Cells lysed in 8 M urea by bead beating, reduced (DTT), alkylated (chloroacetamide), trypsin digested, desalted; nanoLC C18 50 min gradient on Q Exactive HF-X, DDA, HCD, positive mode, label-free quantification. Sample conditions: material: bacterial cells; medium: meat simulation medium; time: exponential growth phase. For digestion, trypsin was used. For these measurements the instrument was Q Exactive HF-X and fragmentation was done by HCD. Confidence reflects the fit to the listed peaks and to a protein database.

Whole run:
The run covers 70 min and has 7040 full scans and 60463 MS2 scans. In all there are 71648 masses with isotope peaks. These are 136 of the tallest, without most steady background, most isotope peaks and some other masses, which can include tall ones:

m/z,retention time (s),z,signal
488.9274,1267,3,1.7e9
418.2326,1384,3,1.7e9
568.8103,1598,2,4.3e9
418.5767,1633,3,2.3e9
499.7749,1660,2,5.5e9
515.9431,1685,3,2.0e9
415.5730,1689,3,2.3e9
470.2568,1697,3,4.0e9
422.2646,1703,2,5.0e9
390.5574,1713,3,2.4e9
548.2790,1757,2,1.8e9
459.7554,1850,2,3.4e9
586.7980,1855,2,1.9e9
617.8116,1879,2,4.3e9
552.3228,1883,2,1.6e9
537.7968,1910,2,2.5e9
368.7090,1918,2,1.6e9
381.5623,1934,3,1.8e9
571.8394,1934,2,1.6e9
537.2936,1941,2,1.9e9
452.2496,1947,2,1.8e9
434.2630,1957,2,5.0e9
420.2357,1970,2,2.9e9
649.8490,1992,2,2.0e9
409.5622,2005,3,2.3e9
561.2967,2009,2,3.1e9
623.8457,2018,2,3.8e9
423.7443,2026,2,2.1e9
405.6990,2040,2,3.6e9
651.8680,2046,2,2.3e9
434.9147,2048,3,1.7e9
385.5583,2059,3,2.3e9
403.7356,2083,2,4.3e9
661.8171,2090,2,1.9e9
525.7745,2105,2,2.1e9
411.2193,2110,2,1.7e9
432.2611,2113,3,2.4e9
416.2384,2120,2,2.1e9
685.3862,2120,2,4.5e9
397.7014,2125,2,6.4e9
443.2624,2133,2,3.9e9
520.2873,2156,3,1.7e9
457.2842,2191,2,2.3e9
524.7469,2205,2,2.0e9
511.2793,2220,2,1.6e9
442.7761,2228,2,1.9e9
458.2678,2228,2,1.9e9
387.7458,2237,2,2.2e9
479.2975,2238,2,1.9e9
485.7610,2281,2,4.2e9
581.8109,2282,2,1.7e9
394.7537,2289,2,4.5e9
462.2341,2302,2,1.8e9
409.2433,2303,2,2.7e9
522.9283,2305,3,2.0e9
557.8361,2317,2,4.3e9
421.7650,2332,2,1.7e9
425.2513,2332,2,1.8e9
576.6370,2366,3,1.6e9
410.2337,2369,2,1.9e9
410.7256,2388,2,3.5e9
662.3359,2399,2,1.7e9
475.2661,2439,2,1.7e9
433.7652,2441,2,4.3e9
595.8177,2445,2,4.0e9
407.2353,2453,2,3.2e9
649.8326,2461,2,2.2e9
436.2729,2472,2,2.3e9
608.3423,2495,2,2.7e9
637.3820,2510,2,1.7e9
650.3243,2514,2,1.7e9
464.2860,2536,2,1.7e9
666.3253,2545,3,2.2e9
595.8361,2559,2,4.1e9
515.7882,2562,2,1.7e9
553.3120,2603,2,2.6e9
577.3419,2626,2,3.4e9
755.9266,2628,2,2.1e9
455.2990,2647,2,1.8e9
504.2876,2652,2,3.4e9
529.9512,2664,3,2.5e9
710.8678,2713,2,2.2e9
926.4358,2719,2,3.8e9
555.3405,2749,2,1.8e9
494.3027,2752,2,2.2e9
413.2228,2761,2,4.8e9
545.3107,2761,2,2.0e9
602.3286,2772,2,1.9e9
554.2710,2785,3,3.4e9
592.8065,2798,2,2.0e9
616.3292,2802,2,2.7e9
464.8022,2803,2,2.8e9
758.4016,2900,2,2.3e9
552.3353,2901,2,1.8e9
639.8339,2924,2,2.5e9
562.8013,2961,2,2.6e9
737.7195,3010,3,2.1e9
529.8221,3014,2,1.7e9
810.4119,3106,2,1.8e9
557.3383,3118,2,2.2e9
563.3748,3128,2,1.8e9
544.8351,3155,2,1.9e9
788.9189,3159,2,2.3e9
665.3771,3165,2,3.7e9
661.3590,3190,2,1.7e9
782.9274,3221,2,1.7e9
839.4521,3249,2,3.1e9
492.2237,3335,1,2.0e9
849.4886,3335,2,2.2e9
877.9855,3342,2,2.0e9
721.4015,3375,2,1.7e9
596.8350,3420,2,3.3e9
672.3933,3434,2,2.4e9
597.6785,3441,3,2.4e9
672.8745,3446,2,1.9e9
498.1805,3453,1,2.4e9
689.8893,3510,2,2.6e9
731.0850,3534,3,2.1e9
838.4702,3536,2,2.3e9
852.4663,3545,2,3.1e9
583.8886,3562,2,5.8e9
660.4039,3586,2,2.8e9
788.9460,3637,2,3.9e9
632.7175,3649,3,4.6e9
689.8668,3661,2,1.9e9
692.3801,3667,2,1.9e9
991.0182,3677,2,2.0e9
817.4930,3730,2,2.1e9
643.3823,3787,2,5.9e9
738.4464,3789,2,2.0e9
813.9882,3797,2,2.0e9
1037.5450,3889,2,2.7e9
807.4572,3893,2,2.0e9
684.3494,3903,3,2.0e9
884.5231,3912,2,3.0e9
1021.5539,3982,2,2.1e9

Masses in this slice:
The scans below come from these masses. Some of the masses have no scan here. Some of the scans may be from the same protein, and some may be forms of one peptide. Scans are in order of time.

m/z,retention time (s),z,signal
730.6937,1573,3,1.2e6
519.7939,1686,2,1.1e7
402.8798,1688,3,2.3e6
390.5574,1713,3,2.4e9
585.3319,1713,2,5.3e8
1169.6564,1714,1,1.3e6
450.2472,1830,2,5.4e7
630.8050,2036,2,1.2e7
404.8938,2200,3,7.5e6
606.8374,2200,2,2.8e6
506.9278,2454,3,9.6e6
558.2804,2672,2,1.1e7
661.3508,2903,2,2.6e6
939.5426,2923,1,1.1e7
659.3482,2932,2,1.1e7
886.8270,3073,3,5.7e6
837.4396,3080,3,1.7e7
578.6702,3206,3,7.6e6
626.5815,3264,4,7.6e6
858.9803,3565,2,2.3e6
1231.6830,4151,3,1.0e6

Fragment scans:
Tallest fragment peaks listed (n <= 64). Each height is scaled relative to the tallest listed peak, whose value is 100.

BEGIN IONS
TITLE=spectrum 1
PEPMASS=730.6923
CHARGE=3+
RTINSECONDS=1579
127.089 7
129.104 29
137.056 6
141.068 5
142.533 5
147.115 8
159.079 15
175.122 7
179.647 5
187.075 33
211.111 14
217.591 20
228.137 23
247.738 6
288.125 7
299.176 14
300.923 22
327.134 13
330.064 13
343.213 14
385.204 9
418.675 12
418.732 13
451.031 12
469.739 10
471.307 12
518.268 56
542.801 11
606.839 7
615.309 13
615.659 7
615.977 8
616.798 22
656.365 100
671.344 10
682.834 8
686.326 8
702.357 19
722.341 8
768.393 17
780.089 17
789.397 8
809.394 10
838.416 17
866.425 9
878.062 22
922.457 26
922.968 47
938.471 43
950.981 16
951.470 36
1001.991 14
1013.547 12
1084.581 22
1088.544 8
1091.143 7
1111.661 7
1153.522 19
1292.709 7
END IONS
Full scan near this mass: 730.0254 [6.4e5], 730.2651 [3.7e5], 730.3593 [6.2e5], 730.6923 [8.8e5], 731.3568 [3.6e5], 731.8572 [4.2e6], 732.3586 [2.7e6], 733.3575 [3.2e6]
Suggested sequence: not identified

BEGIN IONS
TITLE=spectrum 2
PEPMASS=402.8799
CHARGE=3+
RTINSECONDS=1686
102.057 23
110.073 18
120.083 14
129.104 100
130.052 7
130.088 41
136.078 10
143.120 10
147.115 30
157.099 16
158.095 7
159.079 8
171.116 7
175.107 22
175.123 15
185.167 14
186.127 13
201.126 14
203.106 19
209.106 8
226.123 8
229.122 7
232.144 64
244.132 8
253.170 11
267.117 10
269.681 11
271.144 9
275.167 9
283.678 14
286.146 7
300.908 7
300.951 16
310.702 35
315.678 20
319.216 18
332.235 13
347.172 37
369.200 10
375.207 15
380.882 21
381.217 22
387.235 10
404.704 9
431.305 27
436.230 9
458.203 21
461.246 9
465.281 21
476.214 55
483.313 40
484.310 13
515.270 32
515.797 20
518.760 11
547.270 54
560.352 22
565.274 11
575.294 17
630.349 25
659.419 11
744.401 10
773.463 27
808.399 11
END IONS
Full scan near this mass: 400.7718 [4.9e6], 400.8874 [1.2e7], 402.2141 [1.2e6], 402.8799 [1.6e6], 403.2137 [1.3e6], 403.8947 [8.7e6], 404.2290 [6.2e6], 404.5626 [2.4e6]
Suggested sequence: LGDIDKEAAM(+15.99)K
Confidence in the match: 0.99
Lower-ranked matches: none found
From: Heptaprenyl diphosphate synthase (CNY62_09835, A0A1D2L037)
Annotated peaks: 102.057: imm(E); 129.104: y1-H2O; 130.088: y1-NH3; 143.120: a2; 147.115: y1; 171.116: b2; 286.146: b3; 381.217: b4-H2O; 404.704: y7(2+); 436.230: y4; 461.246: y8(2+); 515.270: y10-CH4SO(2+); 518.760: y9(2+); 547.270: y10(2+); 565.274: y5; 744.401: y7-CH4SO; 808.399: y7
Likely co-fragmented peptide: IRVNM(+15.99)VEDGR [z=3] - 175.123: y1; 232.144: y2; 347.172: y3; 476.214: y4; 483.313: b4; 630.349: b5

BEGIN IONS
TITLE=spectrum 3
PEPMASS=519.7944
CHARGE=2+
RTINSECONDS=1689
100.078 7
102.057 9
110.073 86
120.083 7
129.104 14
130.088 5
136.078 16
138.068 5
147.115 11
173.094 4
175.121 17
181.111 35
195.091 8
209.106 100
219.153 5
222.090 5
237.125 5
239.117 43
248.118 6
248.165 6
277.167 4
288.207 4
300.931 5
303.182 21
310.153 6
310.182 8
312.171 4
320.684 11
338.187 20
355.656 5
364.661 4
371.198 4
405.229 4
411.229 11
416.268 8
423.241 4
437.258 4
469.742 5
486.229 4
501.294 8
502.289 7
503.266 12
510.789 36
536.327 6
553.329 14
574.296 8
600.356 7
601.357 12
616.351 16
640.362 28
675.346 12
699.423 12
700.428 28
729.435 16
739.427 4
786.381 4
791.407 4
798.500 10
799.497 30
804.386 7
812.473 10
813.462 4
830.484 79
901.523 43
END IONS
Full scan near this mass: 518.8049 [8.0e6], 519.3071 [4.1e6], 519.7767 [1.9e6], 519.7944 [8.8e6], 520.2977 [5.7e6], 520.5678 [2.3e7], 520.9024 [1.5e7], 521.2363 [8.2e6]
Suggested sequence: HATLIAEQR
Confidence in the match: 0.99
Lower-ranked matches: none found
From: 3-hydroxy-3-methylglutaryl coenzyme A reductase (CNY62_01725, A0A1D2LTJ4)
Annotated peaks: 102.057: imm(E); 110.073: imm(H); 173.094: int. AT; 175.121: y1; 181.111: a2; 209.106: b2; 303.182: y2; 310.153: b3; 405.229: b4-H2O; 423.241: b4; 503.266: y4; 510.789: precursor-H2O(2+); 536.327: b5; 616.351: y5; 729.435: y6; 812.473: y7-H2O; 813.462: y7-NH3; 830.484: y7; 901.523: y8

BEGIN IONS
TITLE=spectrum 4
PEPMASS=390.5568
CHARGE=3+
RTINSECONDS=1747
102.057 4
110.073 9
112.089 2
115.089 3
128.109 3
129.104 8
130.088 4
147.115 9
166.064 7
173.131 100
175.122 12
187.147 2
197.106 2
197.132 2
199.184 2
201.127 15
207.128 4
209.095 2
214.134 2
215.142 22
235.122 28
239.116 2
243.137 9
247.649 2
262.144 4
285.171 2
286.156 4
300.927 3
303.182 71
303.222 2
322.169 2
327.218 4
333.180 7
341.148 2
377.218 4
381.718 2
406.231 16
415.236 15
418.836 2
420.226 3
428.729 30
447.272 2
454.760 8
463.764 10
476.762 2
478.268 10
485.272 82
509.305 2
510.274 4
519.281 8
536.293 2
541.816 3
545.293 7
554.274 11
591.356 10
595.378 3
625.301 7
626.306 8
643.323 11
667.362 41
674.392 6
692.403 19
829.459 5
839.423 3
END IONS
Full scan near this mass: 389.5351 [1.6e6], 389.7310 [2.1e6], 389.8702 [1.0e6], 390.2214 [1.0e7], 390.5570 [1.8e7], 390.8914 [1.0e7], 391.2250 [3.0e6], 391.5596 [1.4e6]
Suggested sequence: IEPHTLTTTR isolated at M+1
Confidence in the match: 0.99
Lower-ranked matches: none found
From: 3-hydroxy-3-methylglutaryl coenzyme A reductase (CNY62_01725, A0A1D2LTJ4)
Annotated peaks: 102.057: imm(E); 110.073: imm(H); 112.089: imm(R-NH3); 175.122: y1; 215.142: a2; 243.137: b2; 377.218: y3; 406.231: y7-H2O(2+); 415.236: y7(2+); 454.760: y8-H2O(2+); 463.764: y8(2+); 478.268: y4; 519.281: y9-H2O(2+); 591.356: y5; 674.392: y6-H2O; 692.403: y6; 829.459: y7

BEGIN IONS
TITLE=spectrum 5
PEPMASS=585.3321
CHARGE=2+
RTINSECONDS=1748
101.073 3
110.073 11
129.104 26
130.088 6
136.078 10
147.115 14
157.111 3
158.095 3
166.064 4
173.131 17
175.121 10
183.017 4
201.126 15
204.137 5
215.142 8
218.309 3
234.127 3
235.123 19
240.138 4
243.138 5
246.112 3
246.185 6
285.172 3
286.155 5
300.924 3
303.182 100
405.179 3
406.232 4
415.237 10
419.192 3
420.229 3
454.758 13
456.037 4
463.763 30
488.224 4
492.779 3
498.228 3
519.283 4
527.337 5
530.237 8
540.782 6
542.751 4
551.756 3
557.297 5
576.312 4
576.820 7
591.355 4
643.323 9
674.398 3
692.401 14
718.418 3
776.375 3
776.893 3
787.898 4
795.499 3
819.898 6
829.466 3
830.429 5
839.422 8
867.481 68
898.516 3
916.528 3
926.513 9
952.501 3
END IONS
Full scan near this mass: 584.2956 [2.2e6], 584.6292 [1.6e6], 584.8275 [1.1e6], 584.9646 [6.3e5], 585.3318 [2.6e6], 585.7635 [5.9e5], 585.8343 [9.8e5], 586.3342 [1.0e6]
Suggested sequence: IEPHTLTTTR isolated at M+1
Confidence in the match: 0.90
Lower-ranked matches: SLIGRPQDQR 0.05
The evidence is split between these peptides.
From: 3-hydroxy-3-methylglutaryl coenzyme A reductase (CNY62_01725, A0A1D2LTJ4)
Annotated peaks (top candidate): 110.073: imm(H); 157.111: y1-H2O; 158.095: y1-NH3; 175.121: y1; 215.142: a2; 243.138: b2; 406.232: y7-H2O(2+); 415.237: y7(2+); 454.758: y8-H2O(2+); 463.763: y8(2+); 519.283: y9-H2O(2+); 576.312: precursor-NH3(2+); 591.355: y5; 674.398: y6-H2O; 692.401: y6; 829.466: y7; 926.513: y8

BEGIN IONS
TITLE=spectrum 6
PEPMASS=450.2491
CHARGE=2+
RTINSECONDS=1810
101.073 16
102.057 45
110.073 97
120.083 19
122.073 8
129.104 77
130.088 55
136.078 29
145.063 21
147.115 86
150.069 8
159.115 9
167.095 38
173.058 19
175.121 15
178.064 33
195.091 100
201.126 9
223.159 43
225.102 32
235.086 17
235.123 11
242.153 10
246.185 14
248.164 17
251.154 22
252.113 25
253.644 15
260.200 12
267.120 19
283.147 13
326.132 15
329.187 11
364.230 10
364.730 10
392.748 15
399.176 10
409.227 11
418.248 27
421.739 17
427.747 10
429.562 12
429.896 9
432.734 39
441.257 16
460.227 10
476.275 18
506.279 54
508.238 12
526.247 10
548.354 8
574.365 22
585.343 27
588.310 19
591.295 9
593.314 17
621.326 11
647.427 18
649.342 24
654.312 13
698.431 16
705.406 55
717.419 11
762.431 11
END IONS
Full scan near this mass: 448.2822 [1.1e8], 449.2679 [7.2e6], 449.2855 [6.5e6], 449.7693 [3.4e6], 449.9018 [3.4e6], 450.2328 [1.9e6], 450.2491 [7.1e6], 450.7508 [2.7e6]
Suggested sequence: GHMSLQVK
Confidence in the match: 0.99
Lower-ranked matches: none found
From: 3-hydroxy-3-methylglutaryl coenzyme A reductase (CNY62_01725, A0A1D2LTJ4)
Annotated peaks: 101.073: imm(Q); 110.073: imm(H); 129.104: y1-H2O; 130.088: y1-NH3; 147.115: y1; 167.095: a2; 195.091: b2; 246.185: y2; 326.132: b3; 329.187: int. SLQ; 421.739: y7(2+); 460.227: int. MSLQ; 508.238: b5-H2O; 526.247: b5; 574.365: y5; 654.312: b6; 705.406: y6

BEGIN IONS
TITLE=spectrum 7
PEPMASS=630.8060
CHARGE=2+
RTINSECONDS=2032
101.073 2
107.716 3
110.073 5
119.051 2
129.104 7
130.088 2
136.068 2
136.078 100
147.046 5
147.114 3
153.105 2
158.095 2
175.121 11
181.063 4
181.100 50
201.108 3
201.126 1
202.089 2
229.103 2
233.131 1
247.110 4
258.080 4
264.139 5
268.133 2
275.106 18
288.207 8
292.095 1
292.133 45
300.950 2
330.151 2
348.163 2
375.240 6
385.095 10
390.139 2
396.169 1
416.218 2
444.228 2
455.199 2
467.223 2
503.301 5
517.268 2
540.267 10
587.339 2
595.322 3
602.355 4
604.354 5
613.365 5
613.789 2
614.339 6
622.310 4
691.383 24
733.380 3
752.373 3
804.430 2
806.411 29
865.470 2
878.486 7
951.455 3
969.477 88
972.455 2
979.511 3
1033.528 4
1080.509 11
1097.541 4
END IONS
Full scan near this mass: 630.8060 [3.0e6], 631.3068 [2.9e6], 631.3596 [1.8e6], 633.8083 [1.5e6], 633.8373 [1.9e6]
Suggested sequence: YQYDSTQSLR
Confidence in the match: 0.99
Lower-ranked matches: none found
From: Heptaprenyl diphosphate synthase (CNY62_09835, A0A1D2L037)
Annotated peaks: 101.073: imm(Q); 136.078: imm(Y); 158.095: y1-NH3; 175.121: y1; 201.126: int. SL; 264.139: a2; 275.106: b2-NH3; 288.207: y2; 292.133: b2; 375.240: y3; 455.199: b3; 503.301: y4; 540.267: y9-H2O(2+); 604.354: y5; 691.383: y6; 806.411: y7; 969.477: y8; 1080.509: y9-NH3; 1097.541: y9

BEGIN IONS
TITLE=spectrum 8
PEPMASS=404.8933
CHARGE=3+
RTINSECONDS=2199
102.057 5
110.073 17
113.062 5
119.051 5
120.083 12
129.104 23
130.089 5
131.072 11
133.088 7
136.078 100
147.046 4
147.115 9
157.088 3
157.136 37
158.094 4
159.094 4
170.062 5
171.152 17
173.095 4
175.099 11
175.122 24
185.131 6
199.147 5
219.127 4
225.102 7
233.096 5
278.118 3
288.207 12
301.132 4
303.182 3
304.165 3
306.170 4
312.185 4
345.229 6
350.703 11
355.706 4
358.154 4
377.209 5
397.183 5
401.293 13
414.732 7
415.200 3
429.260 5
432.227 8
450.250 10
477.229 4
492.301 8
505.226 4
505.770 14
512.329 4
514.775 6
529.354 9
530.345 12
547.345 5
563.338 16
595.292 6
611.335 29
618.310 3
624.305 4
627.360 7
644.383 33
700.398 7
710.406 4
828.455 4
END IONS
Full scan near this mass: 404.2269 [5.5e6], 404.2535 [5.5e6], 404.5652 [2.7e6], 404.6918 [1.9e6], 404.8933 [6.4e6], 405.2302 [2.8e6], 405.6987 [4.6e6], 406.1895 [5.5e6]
Suggested sequence: AIEAGAHAFAVR
Confidence in the match: 0.99
Lower-ranked matches: none found
From: 3-hydroxy-3-methylglutaryl coenzyme A reductase (CNY62_01725, A0A1D2LTJ4)
Annotated peaks: 102.057: imm(E); 110.073: imm(H); 120.083: imm(F); 157.136: a2; 158.094: y1-NH3; 175.122: y1; 185.131: b2; 345.229: y3; 350.703: y6(2+); 414.732: y8(2+); 450.250: y9(2+); 492.301: y4; 505.770: y10-H2O(2+); 514.775: y10(2+); 563.338: y5; 700.398: y6; 828.455: y8

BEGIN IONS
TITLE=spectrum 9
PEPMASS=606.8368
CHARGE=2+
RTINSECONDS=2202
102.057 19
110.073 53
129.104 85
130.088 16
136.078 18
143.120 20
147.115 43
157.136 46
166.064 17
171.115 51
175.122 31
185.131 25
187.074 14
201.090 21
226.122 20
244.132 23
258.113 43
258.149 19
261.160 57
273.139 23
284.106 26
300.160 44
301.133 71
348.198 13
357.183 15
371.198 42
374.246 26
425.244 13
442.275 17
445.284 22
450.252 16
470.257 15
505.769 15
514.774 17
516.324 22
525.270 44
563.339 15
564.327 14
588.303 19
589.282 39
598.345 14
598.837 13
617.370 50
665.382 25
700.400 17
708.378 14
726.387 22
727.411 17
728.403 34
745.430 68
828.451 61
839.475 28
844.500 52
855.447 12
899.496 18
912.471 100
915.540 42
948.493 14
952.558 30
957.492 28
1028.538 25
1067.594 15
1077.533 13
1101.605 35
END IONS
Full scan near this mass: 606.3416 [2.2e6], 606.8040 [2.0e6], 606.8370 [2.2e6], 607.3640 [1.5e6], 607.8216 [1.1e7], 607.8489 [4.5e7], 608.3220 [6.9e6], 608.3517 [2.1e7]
Same neutral mass as scan 8, at another charge and at about the same time. Shared peaks include scan 8's b2, y1, y5, y6, y9(2+) and y10(2+).
Suggested sequence: AIEAGAHAFAVR
Confidence in the match: 0.99
Lower-ranked matches: none found
From: 3-hydroxy-3-methylglutaryl coenzyme A reductase (CNY62_01725, A0A1D2LTJ4)
Annotated peaks: 102.057: imm(E); 110.073: imm(H); 157.136: a2; 175.122: y1; 185.131: b2; 450.252: y9(2+); 505.769: y10-H2O(2+); 514.774: y10(2+); 563.339: y5; 700.400: y6; 899.496: y9; 1028.538: y10
Likely co-fragmented peptide: SGLEYTFNKR [z=2] - 258.149: b3; 665.382: y5; 828.451: y6; 957.492: y7

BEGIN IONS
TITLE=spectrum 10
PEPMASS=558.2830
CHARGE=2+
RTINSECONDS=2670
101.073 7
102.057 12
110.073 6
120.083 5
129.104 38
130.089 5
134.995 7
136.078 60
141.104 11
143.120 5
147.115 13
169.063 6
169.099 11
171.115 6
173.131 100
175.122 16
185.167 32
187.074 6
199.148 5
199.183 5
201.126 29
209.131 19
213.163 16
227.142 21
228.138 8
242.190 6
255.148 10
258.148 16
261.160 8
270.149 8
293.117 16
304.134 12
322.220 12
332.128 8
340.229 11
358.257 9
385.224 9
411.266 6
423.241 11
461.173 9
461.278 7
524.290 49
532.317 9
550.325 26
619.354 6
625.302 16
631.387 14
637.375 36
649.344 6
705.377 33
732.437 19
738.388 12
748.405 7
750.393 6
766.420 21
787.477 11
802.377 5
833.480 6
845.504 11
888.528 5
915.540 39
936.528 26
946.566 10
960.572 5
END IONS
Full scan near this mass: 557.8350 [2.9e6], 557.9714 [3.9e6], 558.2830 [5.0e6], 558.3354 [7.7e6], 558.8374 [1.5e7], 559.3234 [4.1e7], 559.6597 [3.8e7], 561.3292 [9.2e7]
Suggested sequence: EGYEITTFR
Confidence in the match: 0.99
Lower-ranked matches: none found
From: CCA-adding enzyme (cca, A0A1D2KUV8)
Annotated peaks: 102.057: a1; 120.083: imm(F); 136.078: imm(Y); 169.063: b2-H2O; 175.122: y1; 187.074: b2; 332.128: b3-H2O; 423.241: y3; 461.173: b4-H2O; 524.290: y4; 637.375: y5; 748.405: y6-H2O; 766.420: y6

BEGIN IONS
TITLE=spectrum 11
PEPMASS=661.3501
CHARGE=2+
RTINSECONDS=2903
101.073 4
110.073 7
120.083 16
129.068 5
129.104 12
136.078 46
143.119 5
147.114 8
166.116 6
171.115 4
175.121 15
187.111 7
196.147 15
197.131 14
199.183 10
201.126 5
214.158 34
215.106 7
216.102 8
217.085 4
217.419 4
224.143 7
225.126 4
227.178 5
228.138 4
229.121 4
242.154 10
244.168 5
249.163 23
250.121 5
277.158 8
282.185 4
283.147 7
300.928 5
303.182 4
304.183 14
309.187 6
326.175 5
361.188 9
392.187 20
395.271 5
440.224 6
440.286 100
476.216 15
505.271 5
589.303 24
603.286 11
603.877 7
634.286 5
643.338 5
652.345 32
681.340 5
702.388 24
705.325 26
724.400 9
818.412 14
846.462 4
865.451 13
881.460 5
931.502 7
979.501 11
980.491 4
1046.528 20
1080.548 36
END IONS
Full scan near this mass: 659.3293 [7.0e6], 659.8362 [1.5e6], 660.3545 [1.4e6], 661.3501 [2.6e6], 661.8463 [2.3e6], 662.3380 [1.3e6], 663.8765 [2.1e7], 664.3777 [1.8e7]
Suggested sequence: QITNYLLDRAD
Confidence in the match: 0.99
Lower-ranked matches: none found
From: Heptaprenyl diphosphate synthase (CNY62_09835, A0A1D2L037)
Annotated peaks: 101.073: a1; 136.078: imm(Y); 214.158: a2; 224.143: b2-H2O; 225.126: b2-NH3; 242.154: b2; 326.175: b3-NH3; 361.188: y3; 440.224: b4-NH3; 476.216: y4; 589.303: y5; 603.286: b5-NH3; 652.345: precursor-H2O(2+); 702.388: y6; 865.451: y7; 979.501: y8; 1080.548: y9
Likely co-fragmented peptide: YLDLIANEESR [z=2] - 175.121: y1; 277.158: b2; 392.187: b3; 505.271: b4; 634.286: y5; 705.325: y6; 818.412: y7; 931.502: y8; 1046.528: y9

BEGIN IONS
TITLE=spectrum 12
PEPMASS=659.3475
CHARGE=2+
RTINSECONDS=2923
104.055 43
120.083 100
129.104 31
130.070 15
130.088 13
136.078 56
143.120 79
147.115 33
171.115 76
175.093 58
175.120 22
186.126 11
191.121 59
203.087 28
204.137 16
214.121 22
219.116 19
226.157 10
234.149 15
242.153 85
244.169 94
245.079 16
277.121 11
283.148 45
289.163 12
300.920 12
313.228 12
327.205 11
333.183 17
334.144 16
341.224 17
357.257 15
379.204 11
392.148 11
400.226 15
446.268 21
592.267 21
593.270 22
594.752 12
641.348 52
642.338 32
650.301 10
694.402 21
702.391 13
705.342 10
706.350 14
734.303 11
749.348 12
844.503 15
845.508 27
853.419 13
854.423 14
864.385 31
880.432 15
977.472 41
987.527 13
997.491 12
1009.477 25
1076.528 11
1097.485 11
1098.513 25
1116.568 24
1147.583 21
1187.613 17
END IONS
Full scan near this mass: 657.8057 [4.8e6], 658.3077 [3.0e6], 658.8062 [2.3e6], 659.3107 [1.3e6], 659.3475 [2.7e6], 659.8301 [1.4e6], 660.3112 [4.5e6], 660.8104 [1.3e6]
Suggested sequence: AVAVLDEFNDPK
Confidence in the match: 0.99
Lower-ranked matches: none found
From: Heptaprenyl diphosphate synthase (CNY62_09835, A0A1D2L037)
Annotated peaks: 120.083: imm(F); 129.104: y1-H2O; 130.088: y1-NH3; 143.120: a2; 147.115: y1; 171.115: b2; 226.157: y2-H2O; 242.153: b3; 244.169: y2; 313.228: a4; 341.224: b4; 392.148: int. DEF; 864.385: y7; 977.472: y8; 1147.583: y10

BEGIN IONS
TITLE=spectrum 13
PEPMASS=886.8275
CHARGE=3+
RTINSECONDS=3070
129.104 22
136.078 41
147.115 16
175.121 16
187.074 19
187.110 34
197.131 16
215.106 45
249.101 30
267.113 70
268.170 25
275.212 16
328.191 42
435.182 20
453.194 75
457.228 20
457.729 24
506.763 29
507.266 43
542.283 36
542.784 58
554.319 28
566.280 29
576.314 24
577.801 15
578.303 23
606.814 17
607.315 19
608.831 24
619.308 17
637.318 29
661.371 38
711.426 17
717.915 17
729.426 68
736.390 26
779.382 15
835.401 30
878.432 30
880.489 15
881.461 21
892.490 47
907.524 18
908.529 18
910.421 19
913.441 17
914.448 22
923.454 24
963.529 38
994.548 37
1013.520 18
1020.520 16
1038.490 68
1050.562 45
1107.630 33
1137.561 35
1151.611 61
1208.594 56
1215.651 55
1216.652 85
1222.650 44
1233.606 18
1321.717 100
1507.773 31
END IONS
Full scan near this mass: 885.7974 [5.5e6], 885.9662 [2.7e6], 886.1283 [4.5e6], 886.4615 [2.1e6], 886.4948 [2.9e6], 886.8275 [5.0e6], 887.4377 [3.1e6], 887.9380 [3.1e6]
Suggested sequence: DVILNRPIADVDIATSAYPEEVKK isolated at M+2
Confidence in the match: 0.99
Lower-ranked matches: none found
From: CCA-adding enzyme (cca, A0A1D2KUV8)
Annotated peaks: 129.104: y1-H2O; 136.078: imm(Y); 147.115: y1; 187.110: a2; 215.106: b2; 275.212: y2; 328.191: b3; 554.319: b10(2+); 576.314: y10(2+); 661.371: b12(2+); 711.426: b6; 717.915: b13(2+); 729.426: y6; 880.489: precursor-NH3(3+); 892.490: y7; 963.529: y8; 1050.562: y9; 1107.630: b10; 1151.611: y10; 1222.650: y11

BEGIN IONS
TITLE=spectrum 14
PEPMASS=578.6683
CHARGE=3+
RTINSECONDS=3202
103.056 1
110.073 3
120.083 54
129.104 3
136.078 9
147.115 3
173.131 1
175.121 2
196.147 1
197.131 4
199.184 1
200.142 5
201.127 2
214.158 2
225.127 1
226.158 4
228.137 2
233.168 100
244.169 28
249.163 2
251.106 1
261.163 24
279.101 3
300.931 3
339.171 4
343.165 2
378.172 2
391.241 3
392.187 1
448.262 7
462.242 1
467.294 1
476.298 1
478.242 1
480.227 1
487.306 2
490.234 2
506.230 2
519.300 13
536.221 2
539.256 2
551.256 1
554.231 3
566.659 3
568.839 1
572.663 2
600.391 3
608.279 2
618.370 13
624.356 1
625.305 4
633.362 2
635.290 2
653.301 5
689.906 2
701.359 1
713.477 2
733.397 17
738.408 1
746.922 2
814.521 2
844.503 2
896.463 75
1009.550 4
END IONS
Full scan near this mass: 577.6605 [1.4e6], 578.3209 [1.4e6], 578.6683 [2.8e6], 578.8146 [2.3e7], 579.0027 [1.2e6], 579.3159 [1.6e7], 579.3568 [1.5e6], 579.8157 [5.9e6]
Suggested sequence: QLNLENAHTIIAQLR
Confidence in the match: 0.90
Lower-ranked matches: none found
From: 3-hydroxy-3-methylglutaryl coenzyme A reductase (CNY62_01725, A0A1D2LTJ4)
Annotated peaks: 110.073: imm(H); 175.121: y1; 214.158: a2; 225.127: b2-NH3; 339.171: b3-NH3; 467.294: y8-H2O(2+); 476.298: y8(2+); 487.306: y4; 568.839: y10(2+); 572.663: precursor-H2O(3+); 600.391: y5; 624.356: y11-H2O(2+); 633.362: y11(2+); 689.906: y12(2+); 713.477: y6; 738.408: y13-NH3(2+); 746.922: y13(2+); 814.521: y7
Likely co-fragmented peptide: FIYDVAGFPK [z=2] - 147.115: y1; 244.169: y2; 261.163: b2; 391.241: y3; 448.262: y4; 519.300: y5; 539.256: b4; 618.370: y6; 733.397: y7; 896.463: y8; 1009.550: y9

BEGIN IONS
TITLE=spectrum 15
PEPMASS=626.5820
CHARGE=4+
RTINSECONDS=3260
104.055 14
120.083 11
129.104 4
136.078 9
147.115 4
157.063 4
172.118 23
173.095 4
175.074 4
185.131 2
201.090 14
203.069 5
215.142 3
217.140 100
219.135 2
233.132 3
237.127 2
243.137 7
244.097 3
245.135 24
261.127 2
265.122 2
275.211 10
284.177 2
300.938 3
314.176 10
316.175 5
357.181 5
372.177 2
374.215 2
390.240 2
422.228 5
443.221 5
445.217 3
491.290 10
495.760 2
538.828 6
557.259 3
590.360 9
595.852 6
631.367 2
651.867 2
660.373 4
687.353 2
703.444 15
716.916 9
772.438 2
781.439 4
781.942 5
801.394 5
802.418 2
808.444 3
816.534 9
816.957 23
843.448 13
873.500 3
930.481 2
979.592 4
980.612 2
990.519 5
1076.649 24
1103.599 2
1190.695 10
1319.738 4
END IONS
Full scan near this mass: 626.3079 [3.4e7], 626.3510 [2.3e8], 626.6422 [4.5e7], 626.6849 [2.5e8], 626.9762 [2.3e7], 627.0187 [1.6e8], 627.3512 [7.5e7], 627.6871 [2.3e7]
Suggested sequence: none found

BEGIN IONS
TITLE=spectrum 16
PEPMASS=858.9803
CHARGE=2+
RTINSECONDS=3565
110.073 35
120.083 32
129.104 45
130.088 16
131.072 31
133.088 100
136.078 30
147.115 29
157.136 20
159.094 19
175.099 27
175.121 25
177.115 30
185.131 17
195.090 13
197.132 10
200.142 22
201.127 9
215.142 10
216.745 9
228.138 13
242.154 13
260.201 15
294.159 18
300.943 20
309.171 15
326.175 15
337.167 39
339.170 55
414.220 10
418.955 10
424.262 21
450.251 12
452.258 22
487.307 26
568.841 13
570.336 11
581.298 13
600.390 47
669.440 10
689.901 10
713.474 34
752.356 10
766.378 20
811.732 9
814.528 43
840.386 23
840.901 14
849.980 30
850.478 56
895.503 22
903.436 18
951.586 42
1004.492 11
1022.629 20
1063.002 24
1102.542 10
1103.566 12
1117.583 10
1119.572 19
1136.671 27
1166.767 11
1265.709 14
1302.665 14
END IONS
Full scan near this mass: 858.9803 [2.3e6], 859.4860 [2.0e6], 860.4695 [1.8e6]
Relative to scan 14, the neutral mass is about 17.04 Da lighter. Recurring here: scan 14's y1, y4, y5, y6, y7, y10(2+) and y12(2+).
Suggested sequence: (-17.03)-QLNLENAHTIIAQLR
Confidence in the match: 0.90
Lower-ranked matches: none found
From: 3-hydroxy-3-methylglutaryl coenzyme A reductase (CNY62_01725, A0A1D2LTJ4)
Annotated peaks: 110.073: imm(H); 175.121: y1; 197.132: a2; 339.170: b3; 424.262: a4; 452.258: b4; 487.307: y4; 568.841: y10(2+); 581.298: b5; 600.390: y5; 689.901: y12(2+); 713.474: y6; 766.378: b7; 814.528: y7; 849.980: precursor-H2O(2+); 850.478: precursor-NH3(2+); 903.436: b8; 951.586: y8; 1004.492: b9; 1022.629: y9; 1117.583: b10; 1136.671: y10; 1265.709: y11

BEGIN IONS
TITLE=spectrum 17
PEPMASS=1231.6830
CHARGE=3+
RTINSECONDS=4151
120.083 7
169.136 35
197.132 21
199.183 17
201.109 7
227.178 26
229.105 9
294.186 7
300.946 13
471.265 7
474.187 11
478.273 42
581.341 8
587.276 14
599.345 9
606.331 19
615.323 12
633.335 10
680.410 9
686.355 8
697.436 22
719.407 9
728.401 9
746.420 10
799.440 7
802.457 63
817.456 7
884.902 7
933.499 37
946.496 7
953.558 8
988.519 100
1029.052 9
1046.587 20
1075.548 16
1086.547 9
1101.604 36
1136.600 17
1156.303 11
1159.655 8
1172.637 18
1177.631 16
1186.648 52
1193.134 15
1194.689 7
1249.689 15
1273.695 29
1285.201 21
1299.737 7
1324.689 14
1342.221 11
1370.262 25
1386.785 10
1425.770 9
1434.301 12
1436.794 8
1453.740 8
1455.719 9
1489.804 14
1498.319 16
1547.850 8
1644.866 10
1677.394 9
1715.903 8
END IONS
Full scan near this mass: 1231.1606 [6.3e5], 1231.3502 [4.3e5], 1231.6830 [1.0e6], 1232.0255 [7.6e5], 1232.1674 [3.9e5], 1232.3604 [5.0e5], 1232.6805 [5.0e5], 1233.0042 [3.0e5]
Suggested sequence: LLLGSNVQQGLALITDTNIYQHLPGLAEAATSLEK isolated at M+1
Confidence in the match: 0.85
Lower-ranked matches: none found
From: CCA-adding enzyme (cca, A0A1D2KUV8)
Annotated peaks: 199.183: a2; 227.178: b2; 581.341: b6-NH3; 680.410: b7-NH3; 697.436: b7; 719.407: y7; 953.558: b9; 1136.600: y21(2+); 1186.648: y12; 1193.134: y22(2+); 1194.689: b12; 1249.689: y23(2+); 1285.201: y24(2+); 1299.737: y13; 1370.262: y26(2+); 1425.770: y27-NH3(2+); 1434.301: y27(2+); 1436.794: y14; 1489.804: y28-NH3(2+); 1498.319: y28(2+); 1547.850: y29(2+)

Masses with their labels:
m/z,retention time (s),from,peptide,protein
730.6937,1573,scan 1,unknown,-
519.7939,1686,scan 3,HATLIAEQR,3-hydroxy-3-methylglutaryl coenzyme A reductase (A0A1D2LTJ4)
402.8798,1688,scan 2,LGDIDKEAAM(+15.99)K,Heptaprenyl diphosphate synthase (A0A1D2L037)
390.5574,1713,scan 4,IEPHTLTTTR isolated at M+1,3-hydroxy-3-methylglutaryl coenzyme A reductase (A0A1D2LTJ4)
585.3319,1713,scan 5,IEPHTLTTTR isolated at M+1,3-hydroxy-3-methylglutaryl coenzyme A reductase (A0A1D2LTJ4)
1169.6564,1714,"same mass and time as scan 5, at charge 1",IEPHTLTTTR isolated at M+1,3-hydroxy-3-methylglutaryl coenzyme A reductase (A0A1D2LTJ4)
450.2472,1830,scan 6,GHMSLQVK,3-hydroxy-3-methylglutaryl coenzyme A reductase (A0A1D2LTJ4)
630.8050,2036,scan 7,YQYDSTQSLR,Heptaprenyl diphosphate synthase (A0A1D2L037)
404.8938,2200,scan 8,AIEAGAHAFAVR,3-hydroxy-3-methylglutaryl coenzyme A reductase (A0A1D2LTJ4)
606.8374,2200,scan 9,AIEAGAHAFAVR,3-hydroxy-3-methylglutaryl coenzyme A reductase (A0A1D2LTJ4)
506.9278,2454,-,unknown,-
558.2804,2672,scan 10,EGYEITTFR,cca
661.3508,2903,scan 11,QITNYLLDRAD,Heptaprenyl diphosphate synthase (A0A1D2L037)
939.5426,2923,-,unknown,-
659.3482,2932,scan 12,AVAVLDEFNDPK,Heptaprenyl diphosphate synthase (A0A1D2L037)
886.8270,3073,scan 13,DVILNRPIADVDIATSAYPEEVKK isolated at M+2,cca
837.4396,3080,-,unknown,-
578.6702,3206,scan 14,QLNLENAHTIIAQLR,3-hydroxy-3-methylglutaryl coenzyme A reductase (A0A1D2LTJ4)
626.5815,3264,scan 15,unknown,-
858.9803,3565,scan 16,(-17.03)-QLNLENAHTIIAQLR,3-hydroxy-3-methylglutaryl coenzyme A reductase (A0A1D2LTJ4)
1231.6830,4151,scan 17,LLLGSNVQQGLALITDTNIYQHLPGLAEAATSLEK isolated at M+1,cca

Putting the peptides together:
- Scans 2, 7, 11 and 12: 4 peptides of Heptaprenyl diphosphate synthase (CNY62_09835, A0A1D2L037). These scans cover residues 67-77, 161-170, 300-311 and 318-328 of its 328 residues.
- Scans 3, 4, 5, 6, 8, 9, 14 and 16: 5 peptides of 3-hydroxy-3-methylglutaryl coenzyme A reductase (CNY62_01725, A0A1D2LTJ4). These scans cover residues 13-21, 224-233, 281-292, 375-382 and 407-421 of its 423 residues.
- Scans 10, 13 and 17: 3 peptides of CCA-adding enzyme (cca, A0A1D2KUV8). These scans cover residues 32-55, 77-85 and 203-237 of its 392 residues.